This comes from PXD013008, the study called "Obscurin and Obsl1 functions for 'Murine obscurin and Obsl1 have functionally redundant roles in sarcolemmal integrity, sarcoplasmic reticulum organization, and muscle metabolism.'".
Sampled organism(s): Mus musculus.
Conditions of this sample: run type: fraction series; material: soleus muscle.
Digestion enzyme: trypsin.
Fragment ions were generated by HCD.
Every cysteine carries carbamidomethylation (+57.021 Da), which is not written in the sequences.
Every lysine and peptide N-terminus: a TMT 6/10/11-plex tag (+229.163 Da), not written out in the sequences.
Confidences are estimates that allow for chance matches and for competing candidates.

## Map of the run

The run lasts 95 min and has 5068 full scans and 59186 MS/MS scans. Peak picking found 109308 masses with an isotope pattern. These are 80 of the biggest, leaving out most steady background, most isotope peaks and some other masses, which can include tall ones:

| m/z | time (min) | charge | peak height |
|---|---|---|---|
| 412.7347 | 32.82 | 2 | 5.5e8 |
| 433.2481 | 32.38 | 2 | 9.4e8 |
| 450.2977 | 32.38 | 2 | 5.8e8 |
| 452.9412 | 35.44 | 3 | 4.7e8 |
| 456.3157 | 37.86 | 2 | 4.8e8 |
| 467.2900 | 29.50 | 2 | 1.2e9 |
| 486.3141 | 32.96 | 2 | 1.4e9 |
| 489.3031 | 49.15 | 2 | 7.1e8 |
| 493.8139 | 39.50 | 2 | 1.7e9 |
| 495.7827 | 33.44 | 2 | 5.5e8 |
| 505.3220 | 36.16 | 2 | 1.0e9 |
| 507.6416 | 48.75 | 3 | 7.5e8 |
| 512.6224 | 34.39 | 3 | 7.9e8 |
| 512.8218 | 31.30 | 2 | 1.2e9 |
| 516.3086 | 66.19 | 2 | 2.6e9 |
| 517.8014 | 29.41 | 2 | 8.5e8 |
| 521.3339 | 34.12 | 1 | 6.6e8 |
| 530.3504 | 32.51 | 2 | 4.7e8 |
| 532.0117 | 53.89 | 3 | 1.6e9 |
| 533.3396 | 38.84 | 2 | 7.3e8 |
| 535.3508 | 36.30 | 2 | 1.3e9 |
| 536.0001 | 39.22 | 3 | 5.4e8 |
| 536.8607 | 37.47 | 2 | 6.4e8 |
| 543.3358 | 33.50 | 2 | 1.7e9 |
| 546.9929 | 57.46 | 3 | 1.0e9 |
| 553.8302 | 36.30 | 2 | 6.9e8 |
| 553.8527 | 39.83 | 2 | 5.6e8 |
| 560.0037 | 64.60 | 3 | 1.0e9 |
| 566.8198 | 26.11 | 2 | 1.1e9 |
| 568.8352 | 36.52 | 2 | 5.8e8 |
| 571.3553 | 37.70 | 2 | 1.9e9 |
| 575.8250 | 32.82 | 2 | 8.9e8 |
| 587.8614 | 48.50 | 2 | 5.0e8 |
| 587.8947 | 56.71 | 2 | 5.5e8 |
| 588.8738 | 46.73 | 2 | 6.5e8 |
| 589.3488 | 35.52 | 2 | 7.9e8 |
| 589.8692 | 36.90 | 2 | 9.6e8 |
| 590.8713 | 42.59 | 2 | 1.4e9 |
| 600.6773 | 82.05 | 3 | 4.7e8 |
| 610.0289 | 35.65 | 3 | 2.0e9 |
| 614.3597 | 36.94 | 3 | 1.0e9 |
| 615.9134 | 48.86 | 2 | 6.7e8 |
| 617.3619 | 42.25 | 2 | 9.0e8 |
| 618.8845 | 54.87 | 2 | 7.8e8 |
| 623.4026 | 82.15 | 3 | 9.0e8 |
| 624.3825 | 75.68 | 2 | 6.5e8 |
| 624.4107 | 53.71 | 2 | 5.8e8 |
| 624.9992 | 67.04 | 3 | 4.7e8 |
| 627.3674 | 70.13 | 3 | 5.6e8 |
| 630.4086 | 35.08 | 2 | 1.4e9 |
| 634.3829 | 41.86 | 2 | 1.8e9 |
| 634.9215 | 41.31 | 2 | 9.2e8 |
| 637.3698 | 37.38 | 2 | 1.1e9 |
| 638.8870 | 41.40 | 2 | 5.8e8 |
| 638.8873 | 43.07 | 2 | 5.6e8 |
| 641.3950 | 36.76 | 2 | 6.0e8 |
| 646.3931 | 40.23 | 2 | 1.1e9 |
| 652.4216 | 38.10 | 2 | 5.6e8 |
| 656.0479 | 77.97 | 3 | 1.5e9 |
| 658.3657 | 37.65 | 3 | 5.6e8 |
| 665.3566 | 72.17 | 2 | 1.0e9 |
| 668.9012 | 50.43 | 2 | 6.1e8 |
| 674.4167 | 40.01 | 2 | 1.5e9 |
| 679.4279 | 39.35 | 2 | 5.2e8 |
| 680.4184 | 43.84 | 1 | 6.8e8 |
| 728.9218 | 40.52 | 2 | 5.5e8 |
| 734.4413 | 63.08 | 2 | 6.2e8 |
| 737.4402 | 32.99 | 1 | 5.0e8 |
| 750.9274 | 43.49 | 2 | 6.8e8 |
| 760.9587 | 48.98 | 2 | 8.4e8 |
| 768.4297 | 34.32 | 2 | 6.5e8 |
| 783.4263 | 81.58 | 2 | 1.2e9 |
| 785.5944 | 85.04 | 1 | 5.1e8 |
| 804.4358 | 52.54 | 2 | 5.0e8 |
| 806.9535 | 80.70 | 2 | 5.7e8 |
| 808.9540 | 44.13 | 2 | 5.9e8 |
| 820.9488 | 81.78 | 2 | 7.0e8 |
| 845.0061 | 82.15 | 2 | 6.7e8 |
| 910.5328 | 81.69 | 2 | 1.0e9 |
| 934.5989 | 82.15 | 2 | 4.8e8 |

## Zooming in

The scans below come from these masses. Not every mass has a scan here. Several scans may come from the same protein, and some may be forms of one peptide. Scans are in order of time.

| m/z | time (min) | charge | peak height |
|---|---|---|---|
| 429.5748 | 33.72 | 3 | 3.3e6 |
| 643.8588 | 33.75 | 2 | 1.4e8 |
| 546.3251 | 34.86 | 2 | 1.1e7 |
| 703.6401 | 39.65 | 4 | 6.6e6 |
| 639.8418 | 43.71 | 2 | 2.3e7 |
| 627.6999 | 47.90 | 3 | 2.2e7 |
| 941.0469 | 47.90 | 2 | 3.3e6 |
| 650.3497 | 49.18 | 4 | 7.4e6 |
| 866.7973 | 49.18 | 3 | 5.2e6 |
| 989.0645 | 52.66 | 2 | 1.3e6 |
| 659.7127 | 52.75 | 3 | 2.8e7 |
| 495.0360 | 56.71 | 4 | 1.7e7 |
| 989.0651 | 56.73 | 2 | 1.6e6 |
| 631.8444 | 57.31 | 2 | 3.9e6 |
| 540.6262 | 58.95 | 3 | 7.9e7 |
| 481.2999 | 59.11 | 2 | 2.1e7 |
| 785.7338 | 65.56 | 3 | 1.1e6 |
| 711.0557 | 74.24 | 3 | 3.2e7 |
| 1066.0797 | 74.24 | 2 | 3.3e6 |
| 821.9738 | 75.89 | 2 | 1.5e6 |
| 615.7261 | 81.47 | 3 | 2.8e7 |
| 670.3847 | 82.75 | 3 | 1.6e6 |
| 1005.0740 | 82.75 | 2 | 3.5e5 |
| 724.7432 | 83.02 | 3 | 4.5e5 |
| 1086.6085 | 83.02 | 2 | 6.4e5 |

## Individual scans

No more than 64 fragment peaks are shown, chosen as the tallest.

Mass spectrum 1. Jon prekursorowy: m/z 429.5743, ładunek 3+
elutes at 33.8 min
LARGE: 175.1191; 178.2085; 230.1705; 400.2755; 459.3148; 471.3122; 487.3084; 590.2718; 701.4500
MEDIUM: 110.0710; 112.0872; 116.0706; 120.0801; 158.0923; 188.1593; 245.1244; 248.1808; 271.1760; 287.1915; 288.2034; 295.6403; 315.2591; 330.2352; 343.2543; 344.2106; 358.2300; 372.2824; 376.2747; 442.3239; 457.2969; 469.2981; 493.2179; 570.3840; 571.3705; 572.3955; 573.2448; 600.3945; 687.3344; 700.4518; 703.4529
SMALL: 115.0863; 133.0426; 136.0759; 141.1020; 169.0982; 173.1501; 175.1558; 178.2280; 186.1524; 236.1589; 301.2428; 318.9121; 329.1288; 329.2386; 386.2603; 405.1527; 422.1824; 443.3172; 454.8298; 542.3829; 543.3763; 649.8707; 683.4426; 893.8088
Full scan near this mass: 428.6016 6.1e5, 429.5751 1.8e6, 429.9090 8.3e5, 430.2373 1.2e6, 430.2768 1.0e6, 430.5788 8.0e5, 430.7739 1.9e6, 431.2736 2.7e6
Best hit: GLSLPPACSR
Est. probability: 99%
Source protein: Creatine kinase S-type, mitochondrial (Ckmt2, Q6P8J7)
Peaks accounted for: 112.09 is imm(R-NH3); 133.04 is imm(C(cam)); 141.10 is internal PA-CO; 158.09 is y1-NH3; 169.10 is internal PA; 175.12 is y1; 230.17 is cleaved tag; 245.12 is y2-NH3; 287.19 is b1; 295.64 is y5 2+; 329.13 is internal PAC; 372.28 is a2; 400.28 is b2; 405.15 is y3-NH3; 422.18 is y3; 459.31 is a3; 469.30 is b3-H2O; 487.31 is b3; 493.22 is y4; 572.40 is a4; 573.24 is y5-NH3; 590.27 is y5; 600.39 is b4

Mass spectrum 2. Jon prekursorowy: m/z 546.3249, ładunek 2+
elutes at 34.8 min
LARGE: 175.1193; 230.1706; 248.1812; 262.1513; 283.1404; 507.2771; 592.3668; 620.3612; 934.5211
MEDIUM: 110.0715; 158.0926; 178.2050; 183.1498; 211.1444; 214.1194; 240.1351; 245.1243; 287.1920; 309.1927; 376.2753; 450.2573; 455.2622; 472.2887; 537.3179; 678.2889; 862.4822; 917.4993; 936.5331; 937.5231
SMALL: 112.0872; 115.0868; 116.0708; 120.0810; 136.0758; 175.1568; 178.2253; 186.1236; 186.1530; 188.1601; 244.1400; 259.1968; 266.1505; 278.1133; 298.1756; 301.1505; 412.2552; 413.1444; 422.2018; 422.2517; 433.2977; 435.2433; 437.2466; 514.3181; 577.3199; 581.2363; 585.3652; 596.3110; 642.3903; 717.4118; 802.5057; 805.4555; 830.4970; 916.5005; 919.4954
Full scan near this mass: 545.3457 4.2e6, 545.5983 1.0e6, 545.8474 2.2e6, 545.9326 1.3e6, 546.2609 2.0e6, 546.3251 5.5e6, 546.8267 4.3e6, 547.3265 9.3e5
Best hit: GYGLPISR
Est. probability: 99%
Source protein: [Pyruvate dehydrogenase (acetyl-transferring)] kinase isozyme 2, mitochondrial (Pdk2, Q9JK42) (or a close relative)
Peaks accounted for: 112.09 is imm(R-NH3); 136.08 is imm(Y); 158.09 is y1-NH3; 175.12 is y1; 183.15 is internal LP-CO; 211.14 is internal LP; 230.17 is cleaved tag; 244.14 is y2-H2O; 245.12 is y2-NH3; 259.20 is a1; 262.15 is y2; 287.19 is b1; 298.18 is internal PIS; 450.26 is b2; 455.26 is y4-NH3; 472.29 is y4; 507.28 is b3; 537.32 is prec-H2O 2+; 592.37 is a4; 620.36 is b4; 642.39 is y6; 717.41 is b5; 802.51 is a6; 805.46 is y7; 830.50 is b6

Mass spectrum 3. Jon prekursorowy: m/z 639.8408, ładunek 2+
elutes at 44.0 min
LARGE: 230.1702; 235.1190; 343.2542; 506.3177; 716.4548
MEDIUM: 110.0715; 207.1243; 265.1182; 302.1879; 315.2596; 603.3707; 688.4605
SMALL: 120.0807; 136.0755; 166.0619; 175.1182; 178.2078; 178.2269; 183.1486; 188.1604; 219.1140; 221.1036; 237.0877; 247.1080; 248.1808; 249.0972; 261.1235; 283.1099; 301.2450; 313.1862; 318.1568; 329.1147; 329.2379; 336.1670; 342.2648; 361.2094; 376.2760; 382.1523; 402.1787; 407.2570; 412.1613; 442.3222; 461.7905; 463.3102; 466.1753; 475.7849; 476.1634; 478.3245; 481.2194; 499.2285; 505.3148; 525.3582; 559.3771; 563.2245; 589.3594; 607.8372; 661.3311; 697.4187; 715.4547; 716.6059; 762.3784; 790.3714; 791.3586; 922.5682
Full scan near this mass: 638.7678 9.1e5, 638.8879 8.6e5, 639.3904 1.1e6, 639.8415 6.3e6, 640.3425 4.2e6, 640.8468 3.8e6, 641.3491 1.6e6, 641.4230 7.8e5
Best hit: IYPLPHM[Oxidation]Y
Est. probability: 98%
Source protein: Succinate dehydrogenase [ubiquinone] iron-sulfur subunit, mitochondrial (Sdhb, Q9CQA3)
Peaks accounted for: 110.07 is imm(H); 136.08 is imm(Y); 207.12 is internal PH-CO; 230.17 is cleaved tag; 235.12 is internal PH; 261.12 is internal YP; 265.12 is y2-CH4SO; 315.26 is a1; 329.11 is y2; 343.25 is b1; 382.15 is internal PHM[Oxidation]; 402.18 is y3-CH4SO; 466.18 is y3; 475.78 is b6 2+; 478.32 is a2; 499.23 is y4-CH4SO; 506.32 is b2; 563.22 is y4; 603.37 is b3; 688.46 is a4; 716.45 is b4

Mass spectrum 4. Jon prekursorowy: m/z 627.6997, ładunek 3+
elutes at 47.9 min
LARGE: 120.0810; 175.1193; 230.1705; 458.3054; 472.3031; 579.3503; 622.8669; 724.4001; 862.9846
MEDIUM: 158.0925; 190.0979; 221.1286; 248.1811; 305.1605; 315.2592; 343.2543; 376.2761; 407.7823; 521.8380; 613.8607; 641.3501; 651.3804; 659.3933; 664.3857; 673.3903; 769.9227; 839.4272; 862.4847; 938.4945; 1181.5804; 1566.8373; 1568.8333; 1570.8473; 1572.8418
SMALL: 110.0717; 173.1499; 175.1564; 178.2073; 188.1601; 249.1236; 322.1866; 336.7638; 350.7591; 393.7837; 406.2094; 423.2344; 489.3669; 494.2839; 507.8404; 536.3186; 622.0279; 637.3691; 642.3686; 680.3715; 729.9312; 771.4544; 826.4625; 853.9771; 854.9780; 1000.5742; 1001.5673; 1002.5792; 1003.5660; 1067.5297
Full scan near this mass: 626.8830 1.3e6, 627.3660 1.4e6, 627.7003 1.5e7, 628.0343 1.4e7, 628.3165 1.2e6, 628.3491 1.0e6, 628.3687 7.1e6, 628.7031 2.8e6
Best hit: IKNEVDSTLTFR
Est. probability: 99%
Source protein: Succinate dehydrogenase [ubiquinone] iron-sulfur subunit, mitochondrial (Sdhb, Q9CQA3)
Peaks accounted for: 120.08 is imm(F); 158.09 is y1-NH3; 175.12 is y1; 221.13 is internal TF-CO; 230.17 is cleaved tag; 249.12 is internal TF; 305.16 is y2-NH3; 315.26 is a1; 322.19 is y2; 343.25 is b1; 350.76 is b2 2+; 406.21 is y3-NH3; 407.78 is b3 2+; 423.23 is y3; 472.30 is b4 2+; 521.84 is b5 2+; 536.32 is y4; 579.35 is b6 2+; 613.86 is b7-H2O 2+; 622.03 is prec-NH3 3+; 622.87 is b7 2+; 637.37 is y5; 664.39 is b8-H2O 2+; 673.39 is b8 2+; 724.40 is y6; 729.93 is b9 2+; 769.92 is y11 2+; 771.45 is b10-H2O 2+; 839.43 is y7; 938.49 is y8; 1067.53 is y9; 1181.58 is y10

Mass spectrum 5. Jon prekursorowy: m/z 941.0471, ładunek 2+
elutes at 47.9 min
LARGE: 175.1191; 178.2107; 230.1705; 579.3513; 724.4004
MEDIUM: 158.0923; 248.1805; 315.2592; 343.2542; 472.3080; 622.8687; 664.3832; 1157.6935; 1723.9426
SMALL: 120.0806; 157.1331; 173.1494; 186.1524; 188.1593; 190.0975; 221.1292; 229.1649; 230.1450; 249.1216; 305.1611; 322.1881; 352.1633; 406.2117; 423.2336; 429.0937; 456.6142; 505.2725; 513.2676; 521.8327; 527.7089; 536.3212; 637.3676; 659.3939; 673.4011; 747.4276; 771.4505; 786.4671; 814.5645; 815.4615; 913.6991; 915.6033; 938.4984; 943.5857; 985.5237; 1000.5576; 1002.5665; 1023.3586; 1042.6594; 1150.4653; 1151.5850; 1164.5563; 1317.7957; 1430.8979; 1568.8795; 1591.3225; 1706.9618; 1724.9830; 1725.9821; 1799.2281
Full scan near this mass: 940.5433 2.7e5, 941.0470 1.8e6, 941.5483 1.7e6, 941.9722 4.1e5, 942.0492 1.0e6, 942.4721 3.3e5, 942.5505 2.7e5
The same neutral mass as scan 4, in a different charge state and at about the same time. Recurring here: that scan's b8 2+, y1, y2, y3, y4, y5, y6 and y8.
Best hit: IKNEVDSTLTFR
Est. probability: 99%
Source protein: Succinate dehydrogenase [ubiquinone] iron-sulfur subunit, mitochondrial (Sdhb, Q9CQA3)
Peaks accounted for: 120.08 is imm(F); 158.09 is y1-NH3; 175.12 is y1; 221.13 is internal TF-CO; 230.17 is cleaved tag; 249.12 is internal TF; 305.16 is y2-NH3; 315.26 is a1; 322.19 is y2; 343.25 is b1; 406.21 is y3-NH3; 423.23 is y3; 472.31 is internal KN; 536.32 is y4; 579.35 is b6 2+; 622.87 is b7 2+; 637.37 is y5; 664.38 is b8-H2O 2+; 673.40 is b8 2+; 724.40 is y6; 771.45 is b10-H2O 2+; 814.56 is b3; 915.60 is a4; 938.50 is y8; 943.59 is b4; 1042.66 is b5; 1157.69 is b6; 1164.56 is y10-NH3; 1706.96 is b11

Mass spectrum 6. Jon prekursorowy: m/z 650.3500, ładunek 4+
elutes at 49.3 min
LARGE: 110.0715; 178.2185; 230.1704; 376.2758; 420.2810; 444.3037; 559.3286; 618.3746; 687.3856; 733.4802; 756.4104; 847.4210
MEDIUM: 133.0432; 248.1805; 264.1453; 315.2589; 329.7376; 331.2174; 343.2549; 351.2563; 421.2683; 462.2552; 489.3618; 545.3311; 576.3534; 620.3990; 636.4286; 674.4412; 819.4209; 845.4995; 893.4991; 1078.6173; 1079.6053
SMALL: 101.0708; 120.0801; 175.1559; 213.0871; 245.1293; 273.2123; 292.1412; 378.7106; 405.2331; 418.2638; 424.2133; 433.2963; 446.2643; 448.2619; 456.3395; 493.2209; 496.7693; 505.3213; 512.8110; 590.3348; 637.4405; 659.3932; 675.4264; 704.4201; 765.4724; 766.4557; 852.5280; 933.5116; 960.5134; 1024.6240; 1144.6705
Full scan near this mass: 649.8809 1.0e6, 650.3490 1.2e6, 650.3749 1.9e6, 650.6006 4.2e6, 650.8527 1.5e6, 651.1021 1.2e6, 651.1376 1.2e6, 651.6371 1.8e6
Best hit: TLDQCIQTGVDNPGHPFIK
Est. probability: 99%
Source protein: Creatine kinase S-type, mitochondrial (Ckmt2, Q6P8J7) (or a close relative)
Peaks accounted for: 101.07 is imm(Q); 110.07 is imm(H); 120.08 is imm(F); 133.04 is imm(C(cam)); 230.17 is cleaved tag; 292.14 is internal PGH; 331.22 is b1; 376.28 is y1; 444.30 is b2; 489.36 is y2; 512.81 is y7 2+; 559.33 is b3; 636.43 is y3; 659.39 is a4; 687.39 is b4; 733.48 is y4; 819.42 is a5; 847.42 is b5; 960.51 is b6; 1024.62 is y7

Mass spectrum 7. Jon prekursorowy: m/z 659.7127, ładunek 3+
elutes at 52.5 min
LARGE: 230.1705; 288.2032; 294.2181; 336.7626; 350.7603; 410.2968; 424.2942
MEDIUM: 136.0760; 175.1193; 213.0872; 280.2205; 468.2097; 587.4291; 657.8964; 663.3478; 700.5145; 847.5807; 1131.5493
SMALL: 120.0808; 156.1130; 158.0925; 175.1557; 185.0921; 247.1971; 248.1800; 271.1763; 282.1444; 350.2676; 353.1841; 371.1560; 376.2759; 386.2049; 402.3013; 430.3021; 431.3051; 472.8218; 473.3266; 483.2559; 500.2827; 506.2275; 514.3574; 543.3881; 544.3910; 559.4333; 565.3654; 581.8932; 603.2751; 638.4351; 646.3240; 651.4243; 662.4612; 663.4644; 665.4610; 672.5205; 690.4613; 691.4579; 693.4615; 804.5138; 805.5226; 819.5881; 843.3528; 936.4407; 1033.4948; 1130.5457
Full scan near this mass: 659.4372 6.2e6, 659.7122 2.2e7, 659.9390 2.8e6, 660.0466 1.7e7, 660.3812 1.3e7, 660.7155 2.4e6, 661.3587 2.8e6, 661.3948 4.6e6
Best hit: KLFPPSADYPDLR
Est. probability: 99%
Source protein: Creatine kinase S-type, mitochondrial (Ckmt2, Q6P8J7)
Peaks accounted for: 120.08 is imm(F); 136.08 is imm(Y); 158.09 is y1-NH3; 175.12 is y1; 185.09 is internal PS; 213.09 is internal PD; 230.17 is cleaved tag; 271.18 is y2-NH3; 282.14 is internal PPS; 288.20 is y2; 294.22 is b1 2+; 350.76 is b2 2+; 353.18 is internal PPSA; 371.16 is internal PSAD; 386.20 is y3-NH3; 424.29 is b3 2+; 468.21 is internal PPSAD; 472.82 is b4 2+; 473.33 is b4 2+ isotope; 483.26 is y4-NH3; 500.28 is y4; 559.43 is a1; 587.43 is b1; 646.32 is y5-NH3; 657.90 is b8 2+; 663.35 is y5; 672.52 is a2; 700.51 is b2; 819.59 is a3; 847.58 is b3; 936.44 is y8; 1033.49 is y9; 1130.55 is y10; 1131.55 is y10 isotope

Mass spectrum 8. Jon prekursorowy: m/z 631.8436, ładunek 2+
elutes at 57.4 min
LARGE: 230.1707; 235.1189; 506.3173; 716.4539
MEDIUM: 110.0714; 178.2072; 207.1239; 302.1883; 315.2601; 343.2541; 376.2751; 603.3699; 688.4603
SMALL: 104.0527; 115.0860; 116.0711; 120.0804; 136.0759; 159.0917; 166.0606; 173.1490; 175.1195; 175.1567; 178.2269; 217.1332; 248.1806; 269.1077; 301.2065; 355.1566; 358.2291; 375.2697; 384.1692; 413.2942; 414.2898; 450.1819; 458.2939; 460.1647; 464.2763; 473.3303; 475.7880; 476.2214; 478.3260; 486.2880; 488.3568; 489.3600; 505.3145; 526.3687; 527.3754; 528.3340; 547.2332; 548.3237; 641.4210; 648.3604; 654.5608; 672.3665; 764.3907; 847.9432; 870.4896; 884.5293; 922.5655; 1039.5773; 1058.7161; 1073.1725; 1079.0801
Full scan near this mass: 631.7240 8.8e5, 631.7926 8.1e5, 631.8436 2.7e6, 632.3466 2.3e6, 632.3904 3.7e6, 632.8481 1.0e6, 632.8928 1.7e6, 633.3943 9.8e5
Against scan 3, the neutral mass is about 15.99 Da lighter. Recurring here: that scan's b1, b2, b3, b4 and b6 2+. Moved by the same mass: scan 3's y3 to 450.18, y4 to 547.23.
Best hit: IYPLPHMY
Est. probability: 98%
Source protein: Succinate dehydrogenase [ubiquinone] iron-sulfur subunit, mitochondrial (Sdhb, Q9CQA3)
Peaks accounted for: 104.05 is imm(M); 110.07 is imm(H); 136.08 is imm(Y); 207.12 is internal PH-CO; 230.17 is cleaved tag; 235.12 is internal PH; 269.11 is internal HM; 315.26 is a1; 343.25 is b1; 450.18 is y3; 475.79 is b6 2+; 478.33 is a2; 506.32 is b2; 547.23 is y4; 603.37 is b3; 688.46 is a4; 716.45 is b4

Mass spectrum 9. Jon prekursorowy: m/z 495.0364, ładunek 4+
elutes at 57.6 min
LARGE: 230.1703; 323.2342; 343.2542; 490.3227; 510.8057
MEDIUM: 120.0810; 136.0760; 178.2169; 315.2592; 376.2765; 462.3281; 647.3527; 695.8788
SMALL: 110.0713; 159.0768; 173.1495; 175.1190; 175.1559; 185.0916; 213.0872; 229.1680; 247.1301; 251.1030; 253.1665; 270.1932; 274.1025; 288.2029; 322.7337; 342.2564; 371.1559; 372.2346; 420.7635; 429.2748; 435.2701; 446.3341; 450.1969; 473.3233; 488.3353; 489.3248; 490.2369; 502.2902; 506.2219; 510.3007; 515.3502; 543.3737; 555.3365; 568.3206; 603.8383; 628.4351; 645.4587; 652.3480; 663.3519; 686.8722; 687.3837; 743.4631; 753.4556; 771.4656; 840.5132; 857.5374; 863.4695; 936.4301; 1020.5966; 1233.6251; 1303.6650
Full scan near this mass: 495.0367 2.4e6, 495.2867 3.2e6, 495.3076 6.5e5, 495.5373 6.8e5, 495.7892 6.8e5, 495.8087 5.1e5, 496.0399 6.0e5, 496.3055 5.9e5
Best hit: LFPPSADYPDLRK
Est. probability: 99%
Source protein: Creatine kinase S-type, mitochondrial (Ckmt2, Q6P8J7)
Peaks accounted for: 120.08 is imm(F); 136.08 is imm(Y); 159.08 is internal SA; 185.09 is internal PS; 213.09 is internal PD; 230.17 is cleaved tag; 270.19 is internal LR; 274.10 is internal SAD; 315.26 is a1; 323.23 is y3 2+; 343.25 is b1; 371.16 is internal PSAD; 372.23 is y4-NH3 2+; 376.28 is y1; 420.76 is y5-NH3 2+; 429.27 is y5 2+; 462.33 is a2; 490.32 is b2; 502.29 is y6-NH3 2+; 510.81 is y6 2+; 515.35 is y2-NH3; 568.32 is y7 2+; 603.84 is y8 2+; 628.44 is y3-NH3; 645.46 is y3; 647.35 is y9 2+; 686.87 is y10-H2O 2+; 695.88 is y10 2+; 743.46 is y4-NH3; 753.46 is b5-H2O; 771.47 is b5; 840.51 is y5-NH3; 857.54 is y5; 1020.60 is y6

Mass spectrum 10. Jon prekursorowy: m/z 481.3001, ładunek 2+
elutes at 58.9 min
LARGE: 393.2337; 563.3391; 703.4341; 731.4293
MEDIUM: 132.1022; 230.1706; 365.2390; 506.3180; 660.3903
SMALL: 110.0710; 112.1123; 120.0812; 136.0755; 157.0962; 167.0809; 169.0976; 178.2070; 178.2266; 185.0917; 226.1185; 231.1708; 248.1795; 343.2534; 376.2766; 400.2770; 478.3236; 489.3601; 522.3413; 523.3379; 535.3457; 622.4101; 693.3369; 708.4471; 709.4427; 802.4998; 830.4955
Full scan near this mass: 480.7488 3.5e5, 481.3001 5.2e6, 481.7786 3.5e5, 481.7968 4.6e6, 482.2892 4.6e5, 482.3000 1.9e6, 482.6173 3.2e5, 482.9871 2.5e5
Best hit: YLGPAVL
Est. probability: 99%
Source protein: Succinate dehydrogenase [ubiquinone] iron-sulfur subunit, mitochondrial (Sdhb, Q9CQA3)
Peaks accounted for: 132.10 is y1; 136.08 is imm(Y); 169.10 is internal PA; 226.12 is internal GPA; 230.17 is cleaved tag; 231.17 is y2; 365.24 is a1; 393.23 is b1; 478.32 is a2; 506.32 is b2; 535.35 is a3; 563.34 is b3; 660.39 is b4; 703.43 is a5; 731.43 is b5; 802.50 is a6; 830.50 is b6

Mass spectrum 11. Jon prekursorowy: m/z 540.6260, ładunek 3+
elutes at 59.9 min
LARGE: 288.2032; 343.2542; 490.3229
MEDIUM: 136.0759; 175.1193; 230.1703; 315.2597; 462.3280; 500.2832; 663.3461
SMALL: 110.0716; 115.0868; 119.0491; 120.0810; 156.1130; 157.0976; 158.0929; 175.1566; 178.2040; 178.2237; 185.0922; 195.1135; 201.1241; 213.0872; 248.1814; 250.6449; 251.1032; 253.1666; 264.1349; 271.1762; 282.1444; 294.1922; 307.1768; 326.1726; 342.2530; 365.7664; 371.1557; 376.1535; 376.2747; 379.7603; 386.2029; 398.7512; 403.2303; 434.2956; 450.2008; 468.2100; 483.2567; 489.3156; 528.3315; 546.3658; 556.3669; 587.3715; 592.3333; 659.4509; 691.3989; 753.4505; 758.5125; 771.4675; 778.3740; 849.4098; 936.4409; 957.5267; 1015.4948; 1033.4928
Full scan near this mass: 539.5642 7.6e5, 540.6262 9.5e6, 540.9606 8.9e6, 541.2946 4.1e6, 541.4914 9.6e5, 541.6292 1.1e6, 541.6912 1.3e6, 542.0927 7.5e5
Relative to scan 7, this peptide measures about 357.26 Da lighter. Shared peaks include that scan's y1, y2, y4, y5, y8 and y9. Shifted by that mass: scan 7's b2 to 343.25 (b1 here), b3 to 490.32 (b2 here).
Best hit: LFPPSADYPDLR
Est. probability: 99%
Source protein: Creatine kinase S-type, mitochondrial (Ckmt2, Q6P8J7)
Peaks accounted for: 120.08 is imm(F); 136.08 is imm(Y); 157.10 is internal PS-CO; 158.09 is y1-NH3; 175.12 is y1; 185.09 is internal PS; 195.11 is internal PP; 213.09 is internal PD; 230.17 is cleaved tag; 250.64 is y4 2+; 264.13 is internal PPS-H2O; 271.18 is y2-NH3; 282.14 is internal PPS; 288.20 is y2; 315.26 is a1; 326.17 is internal PDL; 343.25 is b1; 371.16 is internal PSAD; 376.15 is internal DYP; 386.20 is y3-NH3; 403.23 is y3; 462.33 is a2; 468.21 is internal PPSAD; 483.26 is y4-NH3; 490.32 is b2; 500.28 is y4; 587.37 is b3; 663.35 is y5; 753.45 is b5-H2O; 771.47 is b5; 778.37 is y6; 849.41 is y7; 936.44 is y8; 957.53 is b7; 1033.49 is y9

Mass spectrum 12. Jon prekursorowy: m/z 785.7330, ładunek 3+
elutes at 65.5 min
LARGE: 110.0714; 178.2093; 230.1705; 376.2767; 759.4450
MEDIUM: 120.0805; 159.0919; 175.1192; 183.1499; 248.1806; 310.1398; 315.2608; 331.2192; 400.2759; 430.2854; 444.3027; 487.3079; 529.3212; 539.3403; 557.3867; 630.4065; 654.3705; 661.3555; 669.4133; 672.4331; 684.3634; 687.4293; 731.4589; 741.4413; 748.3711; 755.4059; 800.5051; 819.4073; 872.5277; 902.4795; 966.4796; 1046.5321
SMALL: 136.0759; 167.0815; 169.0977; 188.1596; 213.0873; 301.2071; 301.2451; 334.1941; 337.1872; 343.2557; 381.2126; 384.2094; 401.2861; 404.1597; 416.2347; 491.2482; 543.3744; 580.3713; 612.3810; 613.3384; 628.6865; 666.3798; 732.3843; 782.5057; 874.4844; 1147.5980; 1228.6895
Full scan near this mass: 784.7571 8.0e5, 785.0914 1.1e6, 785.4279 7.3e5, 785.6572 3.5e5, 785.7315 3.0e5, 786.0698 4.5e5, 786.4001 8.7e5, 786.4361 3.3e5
Best hit: no reliable match

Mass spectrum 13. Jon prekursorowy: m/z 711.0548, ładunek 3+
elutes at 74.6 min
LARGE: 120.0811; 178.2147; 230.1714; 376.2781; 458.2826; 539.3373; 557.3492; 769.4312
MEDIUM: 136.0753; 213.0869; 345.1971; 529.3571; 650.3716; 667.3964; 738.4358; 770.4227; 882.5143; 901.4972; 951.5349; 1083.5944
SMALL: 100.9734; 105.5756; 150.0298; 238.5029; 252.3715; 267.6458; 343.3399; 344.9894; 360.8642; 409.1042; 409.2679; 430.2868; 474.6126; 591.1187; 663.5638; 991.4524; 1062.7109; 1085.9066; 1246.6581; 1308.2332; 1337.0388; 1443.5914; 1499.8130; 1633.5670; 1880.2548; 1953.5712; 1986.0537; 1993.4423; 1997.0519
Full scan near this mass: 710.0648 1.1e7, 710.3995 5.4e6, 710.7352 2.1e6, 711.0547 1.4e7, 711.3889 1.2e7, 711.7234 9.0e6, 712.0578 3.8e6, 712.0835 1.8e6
Best hit: DLVPDLSNFYAQYK
Est. probability: 99%
Source protein: Succinate dehydrogenase [ubiquinone] iron-sulfur subunit, mitochondrial (Sdhb, Q9CQA3)
Peaks accounted for: 120.08 is imm(F); 136.08 is imm(Y); 213.09 is internal PD; 230.17 is cleaved tag; 345.20 is b1; 376.28 is y1; 430.29 is a2; 458.28 is b2; 529.36 is a3; 539.34 is y2; 557.35 is b3; 650.37 is y3-NH3; 667.40 is y3; 738.44 is y4; 769.43 is b5; 882.51 is b6; 901.50 is y5; 951.53 is b7-H2O; 1083.59 is b8

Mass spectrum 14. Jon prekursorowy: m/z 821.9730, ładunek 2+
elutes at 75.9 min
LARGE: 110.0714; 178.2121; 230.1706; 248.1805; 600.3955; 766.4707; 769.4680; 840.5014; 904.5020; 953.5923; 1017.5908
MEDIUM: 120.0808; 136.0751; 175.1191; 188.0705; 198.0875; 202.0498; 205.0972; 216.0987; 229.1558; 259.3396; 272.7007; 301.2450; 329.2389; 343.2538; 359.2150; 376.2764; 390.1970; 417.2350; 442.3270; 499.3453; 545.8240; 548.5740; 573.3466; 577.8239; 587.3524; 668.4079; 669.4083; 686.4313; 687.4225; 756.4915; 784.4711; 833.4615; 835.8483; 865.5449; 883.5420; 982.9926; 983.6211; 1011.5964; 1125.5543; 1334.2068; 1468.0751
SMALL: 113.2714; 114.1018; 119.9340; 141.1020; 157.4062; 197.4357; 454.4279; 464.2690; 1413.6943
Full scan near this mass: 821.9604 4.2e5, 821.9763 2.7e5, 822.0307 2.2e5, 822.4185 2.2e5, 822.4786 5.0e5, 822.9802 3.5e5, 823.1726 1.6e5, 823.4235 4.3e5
Best hit: VLGTPSVQLVQSW
Est. probability: 99%
Source protein: [Pyruvate dehydrogenase (acetyl-transferring)] kinase isozyme 2, mitochondrial (Pdk2, Q9JK42)
Peaks accounted for: 205.10 is y1; 230.17 is cleaved tag; 301.25 is a1; 329.24 is b1; 442.33 is b2; 499.35 is b3; 600.40 is b4; 766.47 is b6-H2O; 784.47 is b6; 865.54 is b7-H2O; 883.54 is b7; 1011.60 is b8

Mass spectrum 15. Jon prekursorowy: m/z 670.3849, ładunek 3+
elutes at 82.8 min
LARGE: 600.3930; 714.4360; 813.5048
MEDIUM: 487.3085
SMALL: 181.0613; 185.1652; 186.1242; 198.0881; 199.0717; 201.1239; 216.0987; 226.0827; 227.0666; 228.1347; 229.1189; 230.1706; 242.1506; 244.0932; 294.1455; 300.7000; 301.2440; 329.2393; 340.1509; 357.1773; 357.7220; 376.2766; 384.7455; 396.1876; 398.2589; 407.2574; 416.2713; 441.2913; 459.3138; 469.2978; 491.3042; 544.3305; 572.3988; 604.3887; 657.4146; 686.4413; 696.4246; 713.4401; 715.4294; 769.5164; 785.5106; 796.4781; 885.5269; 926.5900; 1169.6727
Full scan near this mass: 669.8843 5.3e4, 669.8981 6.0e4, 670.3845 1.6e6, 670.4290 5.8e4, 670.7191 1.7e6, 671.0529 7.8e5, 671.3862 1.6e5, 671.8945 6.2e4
Best hit: VQSLLDIMEFLDK
Est. probability: 85%
Source protein: [Pyruvate dehydrogenase (acetyl-transferring)] kinase isozyme 2, mitochondrial (Pdk2, Q9JK42)
Peaks accounted for: 230.17 is cleaved tag; 301.24 is a1; 329.24 is b1; 376.28 is y1; 491.30 is y2; 544.33 is b3; 604.39 is y3; 657.41 is b4; 885.53 is b6

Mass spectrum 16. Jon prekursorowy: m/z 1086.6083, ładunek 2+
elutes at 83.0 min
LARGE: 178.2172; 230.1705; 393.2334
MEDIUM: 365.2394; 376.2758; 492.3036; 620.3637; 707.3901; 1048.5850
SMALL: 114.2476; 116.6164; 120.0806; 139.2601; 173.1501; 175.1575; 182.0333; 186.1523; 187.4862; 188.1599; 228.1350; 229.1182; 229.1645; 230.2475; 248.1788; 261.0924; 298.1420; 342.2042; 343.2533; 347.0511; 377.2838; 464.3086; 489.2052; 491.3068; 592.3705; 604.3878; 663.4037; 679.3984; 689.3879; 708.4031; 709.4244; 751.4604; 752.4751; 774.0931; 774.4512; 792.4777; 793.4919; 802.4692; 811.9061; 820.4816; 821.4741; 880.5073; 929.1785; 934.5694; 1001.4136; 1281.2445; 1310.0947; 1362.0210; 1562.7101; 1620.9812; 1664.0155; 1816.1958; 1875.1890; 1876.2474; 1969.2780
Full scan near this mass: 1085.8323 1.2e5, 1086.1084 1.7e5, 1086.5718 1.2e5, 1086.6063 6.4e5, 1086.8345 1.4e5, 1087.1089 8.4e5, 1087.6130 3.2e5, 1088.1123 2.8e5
Compared with scan 15, this peptide measures about 163.07 Da heavier. The peaks in common include that scan's y1, y2 and y3. Shifted by that mass: that scan's b1 to 492.30 (b2 here), b3 to 707.39 (b4 here), b4 to 820.48 (b5 here), b6 to 1048.59 (b7 here).
Best hit: YVQSLLDIMEFLDK
Est. probability: 99%
Source protein: [Pyruvate dehydrogenase (acetyl-transferring)] kinase isozyme 2, mitochondrial (Pdk2, Q9JK42)
Peaks accounted for: 120.08 is imm(F); 228.14 is internal VQ; 229.12 is internal LD; 230.17 is cleaved tag; 261.09 is internal ME; 342.20 is internal LLD; 365.24 is a1; 376.28 is y1; 393.23 is b1; 464.31 is a2; 489.21 is internal DIME; 491.31 is y2; 492.30 is b2; 592.37 is a3; 604.39 is y3; 620.36 is b3; 679.40 is a4; 689.39 is b4-H2O; 707.39 is b4; 751.46 is y4; 802.47 is b5-H2O; 820.48 is b5; 880.51 is y5; 1048.59 is b7

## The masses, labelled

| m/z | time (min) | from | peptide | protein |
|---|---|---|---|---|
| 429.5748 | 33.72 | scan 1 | GLSLPPACSR | Ckmt2 |
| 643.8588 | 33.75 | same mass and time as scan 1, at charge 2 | GLSLPPACSR | Ckmt2 |
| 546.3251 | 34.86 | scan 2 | GYGLPISR | Pdk2 (or a close relative) |
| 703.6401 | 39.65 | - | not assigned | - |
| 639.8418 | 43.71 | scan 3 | IYPLPHM[Oxidation]Y | Sdhb |
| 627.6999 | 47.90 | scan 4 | IKNEVDSTLTFR | Sdhb |
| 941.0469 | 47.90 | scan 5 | IKNEVDSTLTFR | Sdhb |
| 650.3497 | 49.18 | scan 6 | TLDQCIQTGVDNPGHPFIK | Ckmt2 (or a close relative) |
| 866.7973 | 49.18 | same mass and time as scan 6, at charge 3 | TLDQCIQTGVDNPGHPFIK | Ckmt2 (or a close relative) |
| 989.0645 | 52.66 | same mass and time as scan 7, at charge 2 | KLFPPSADYPDLR | Ckmt2 |
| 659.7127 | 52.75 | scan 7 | KLFPPSADYPDLR | Ckmt2 |
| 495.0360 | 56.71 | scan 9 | LFPPSADYPDLRK | Ckmt2 |
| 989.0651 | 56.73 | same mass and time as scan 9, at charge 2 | LFPPSADYPDLRK | Ckmt2 |
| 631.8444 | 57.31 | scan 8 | IYPLPHMY | Sdhb |
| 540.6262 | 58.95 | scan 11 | LFPPSADYPDLR | Ckmt2 |
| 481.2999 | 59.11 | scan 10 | YLGPAVL | Sdhb |
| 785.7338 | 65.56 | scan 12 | not assigned | - |
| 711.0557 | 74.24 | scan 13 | DLVPDLSNFYAQYK | Sdhb |
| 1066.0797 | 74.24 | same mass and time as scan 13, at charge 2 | DLVPDLSNFYAQYK | Sdhb |
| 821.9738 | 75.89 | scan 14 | VLGTPSVQLVQSW | Pdk2 |
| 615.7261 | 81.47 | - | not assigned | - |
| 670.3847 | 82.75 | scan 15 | VQSLLDIMEFLDK | Pdk2 |
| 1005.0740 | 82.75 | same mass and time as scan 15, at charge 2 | VQSLLDIMEFLDK | Pdk2 |
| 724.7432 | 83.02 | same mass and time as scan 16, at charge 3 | YVQSLLDIMEFLDK | Pdk2 |
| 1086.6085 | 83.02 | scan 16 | YVQSLLDIMEFLDK | Pdk2 |

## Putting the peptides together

- Scans 1, 6, 7, 9 and 11: 5 peptides of Creatine kinase S-type, mitochondrial (Ckmt2, Q6P8J7). These scans cover residues 46-59, 86-104 and 173-182 of its 419 residues. 1 of the peptides could also come from a close relative.
- Scans 2, 14, 15 and 16: 4 peptides of [Pyruvate dehydrogenase (acetyl-transferring)] kinase isozyme 2, mitochondrial (Pdk2, Q9JK42). These scans cover residues 75-101 and 327-334 of its 407 residues. 1 of the peptides could also come from a close relative.
- Scans 3, 4, 5, 8, 10 and 13: 4 peptides of Succinate dehydrogenase [ubiquinone] iron-sulfur subunit, mitochondrial (Sdhb, Q9CQA3). These scans cover residues 81-92, 129-136, 140-153 and 208-214 of its 282 residues.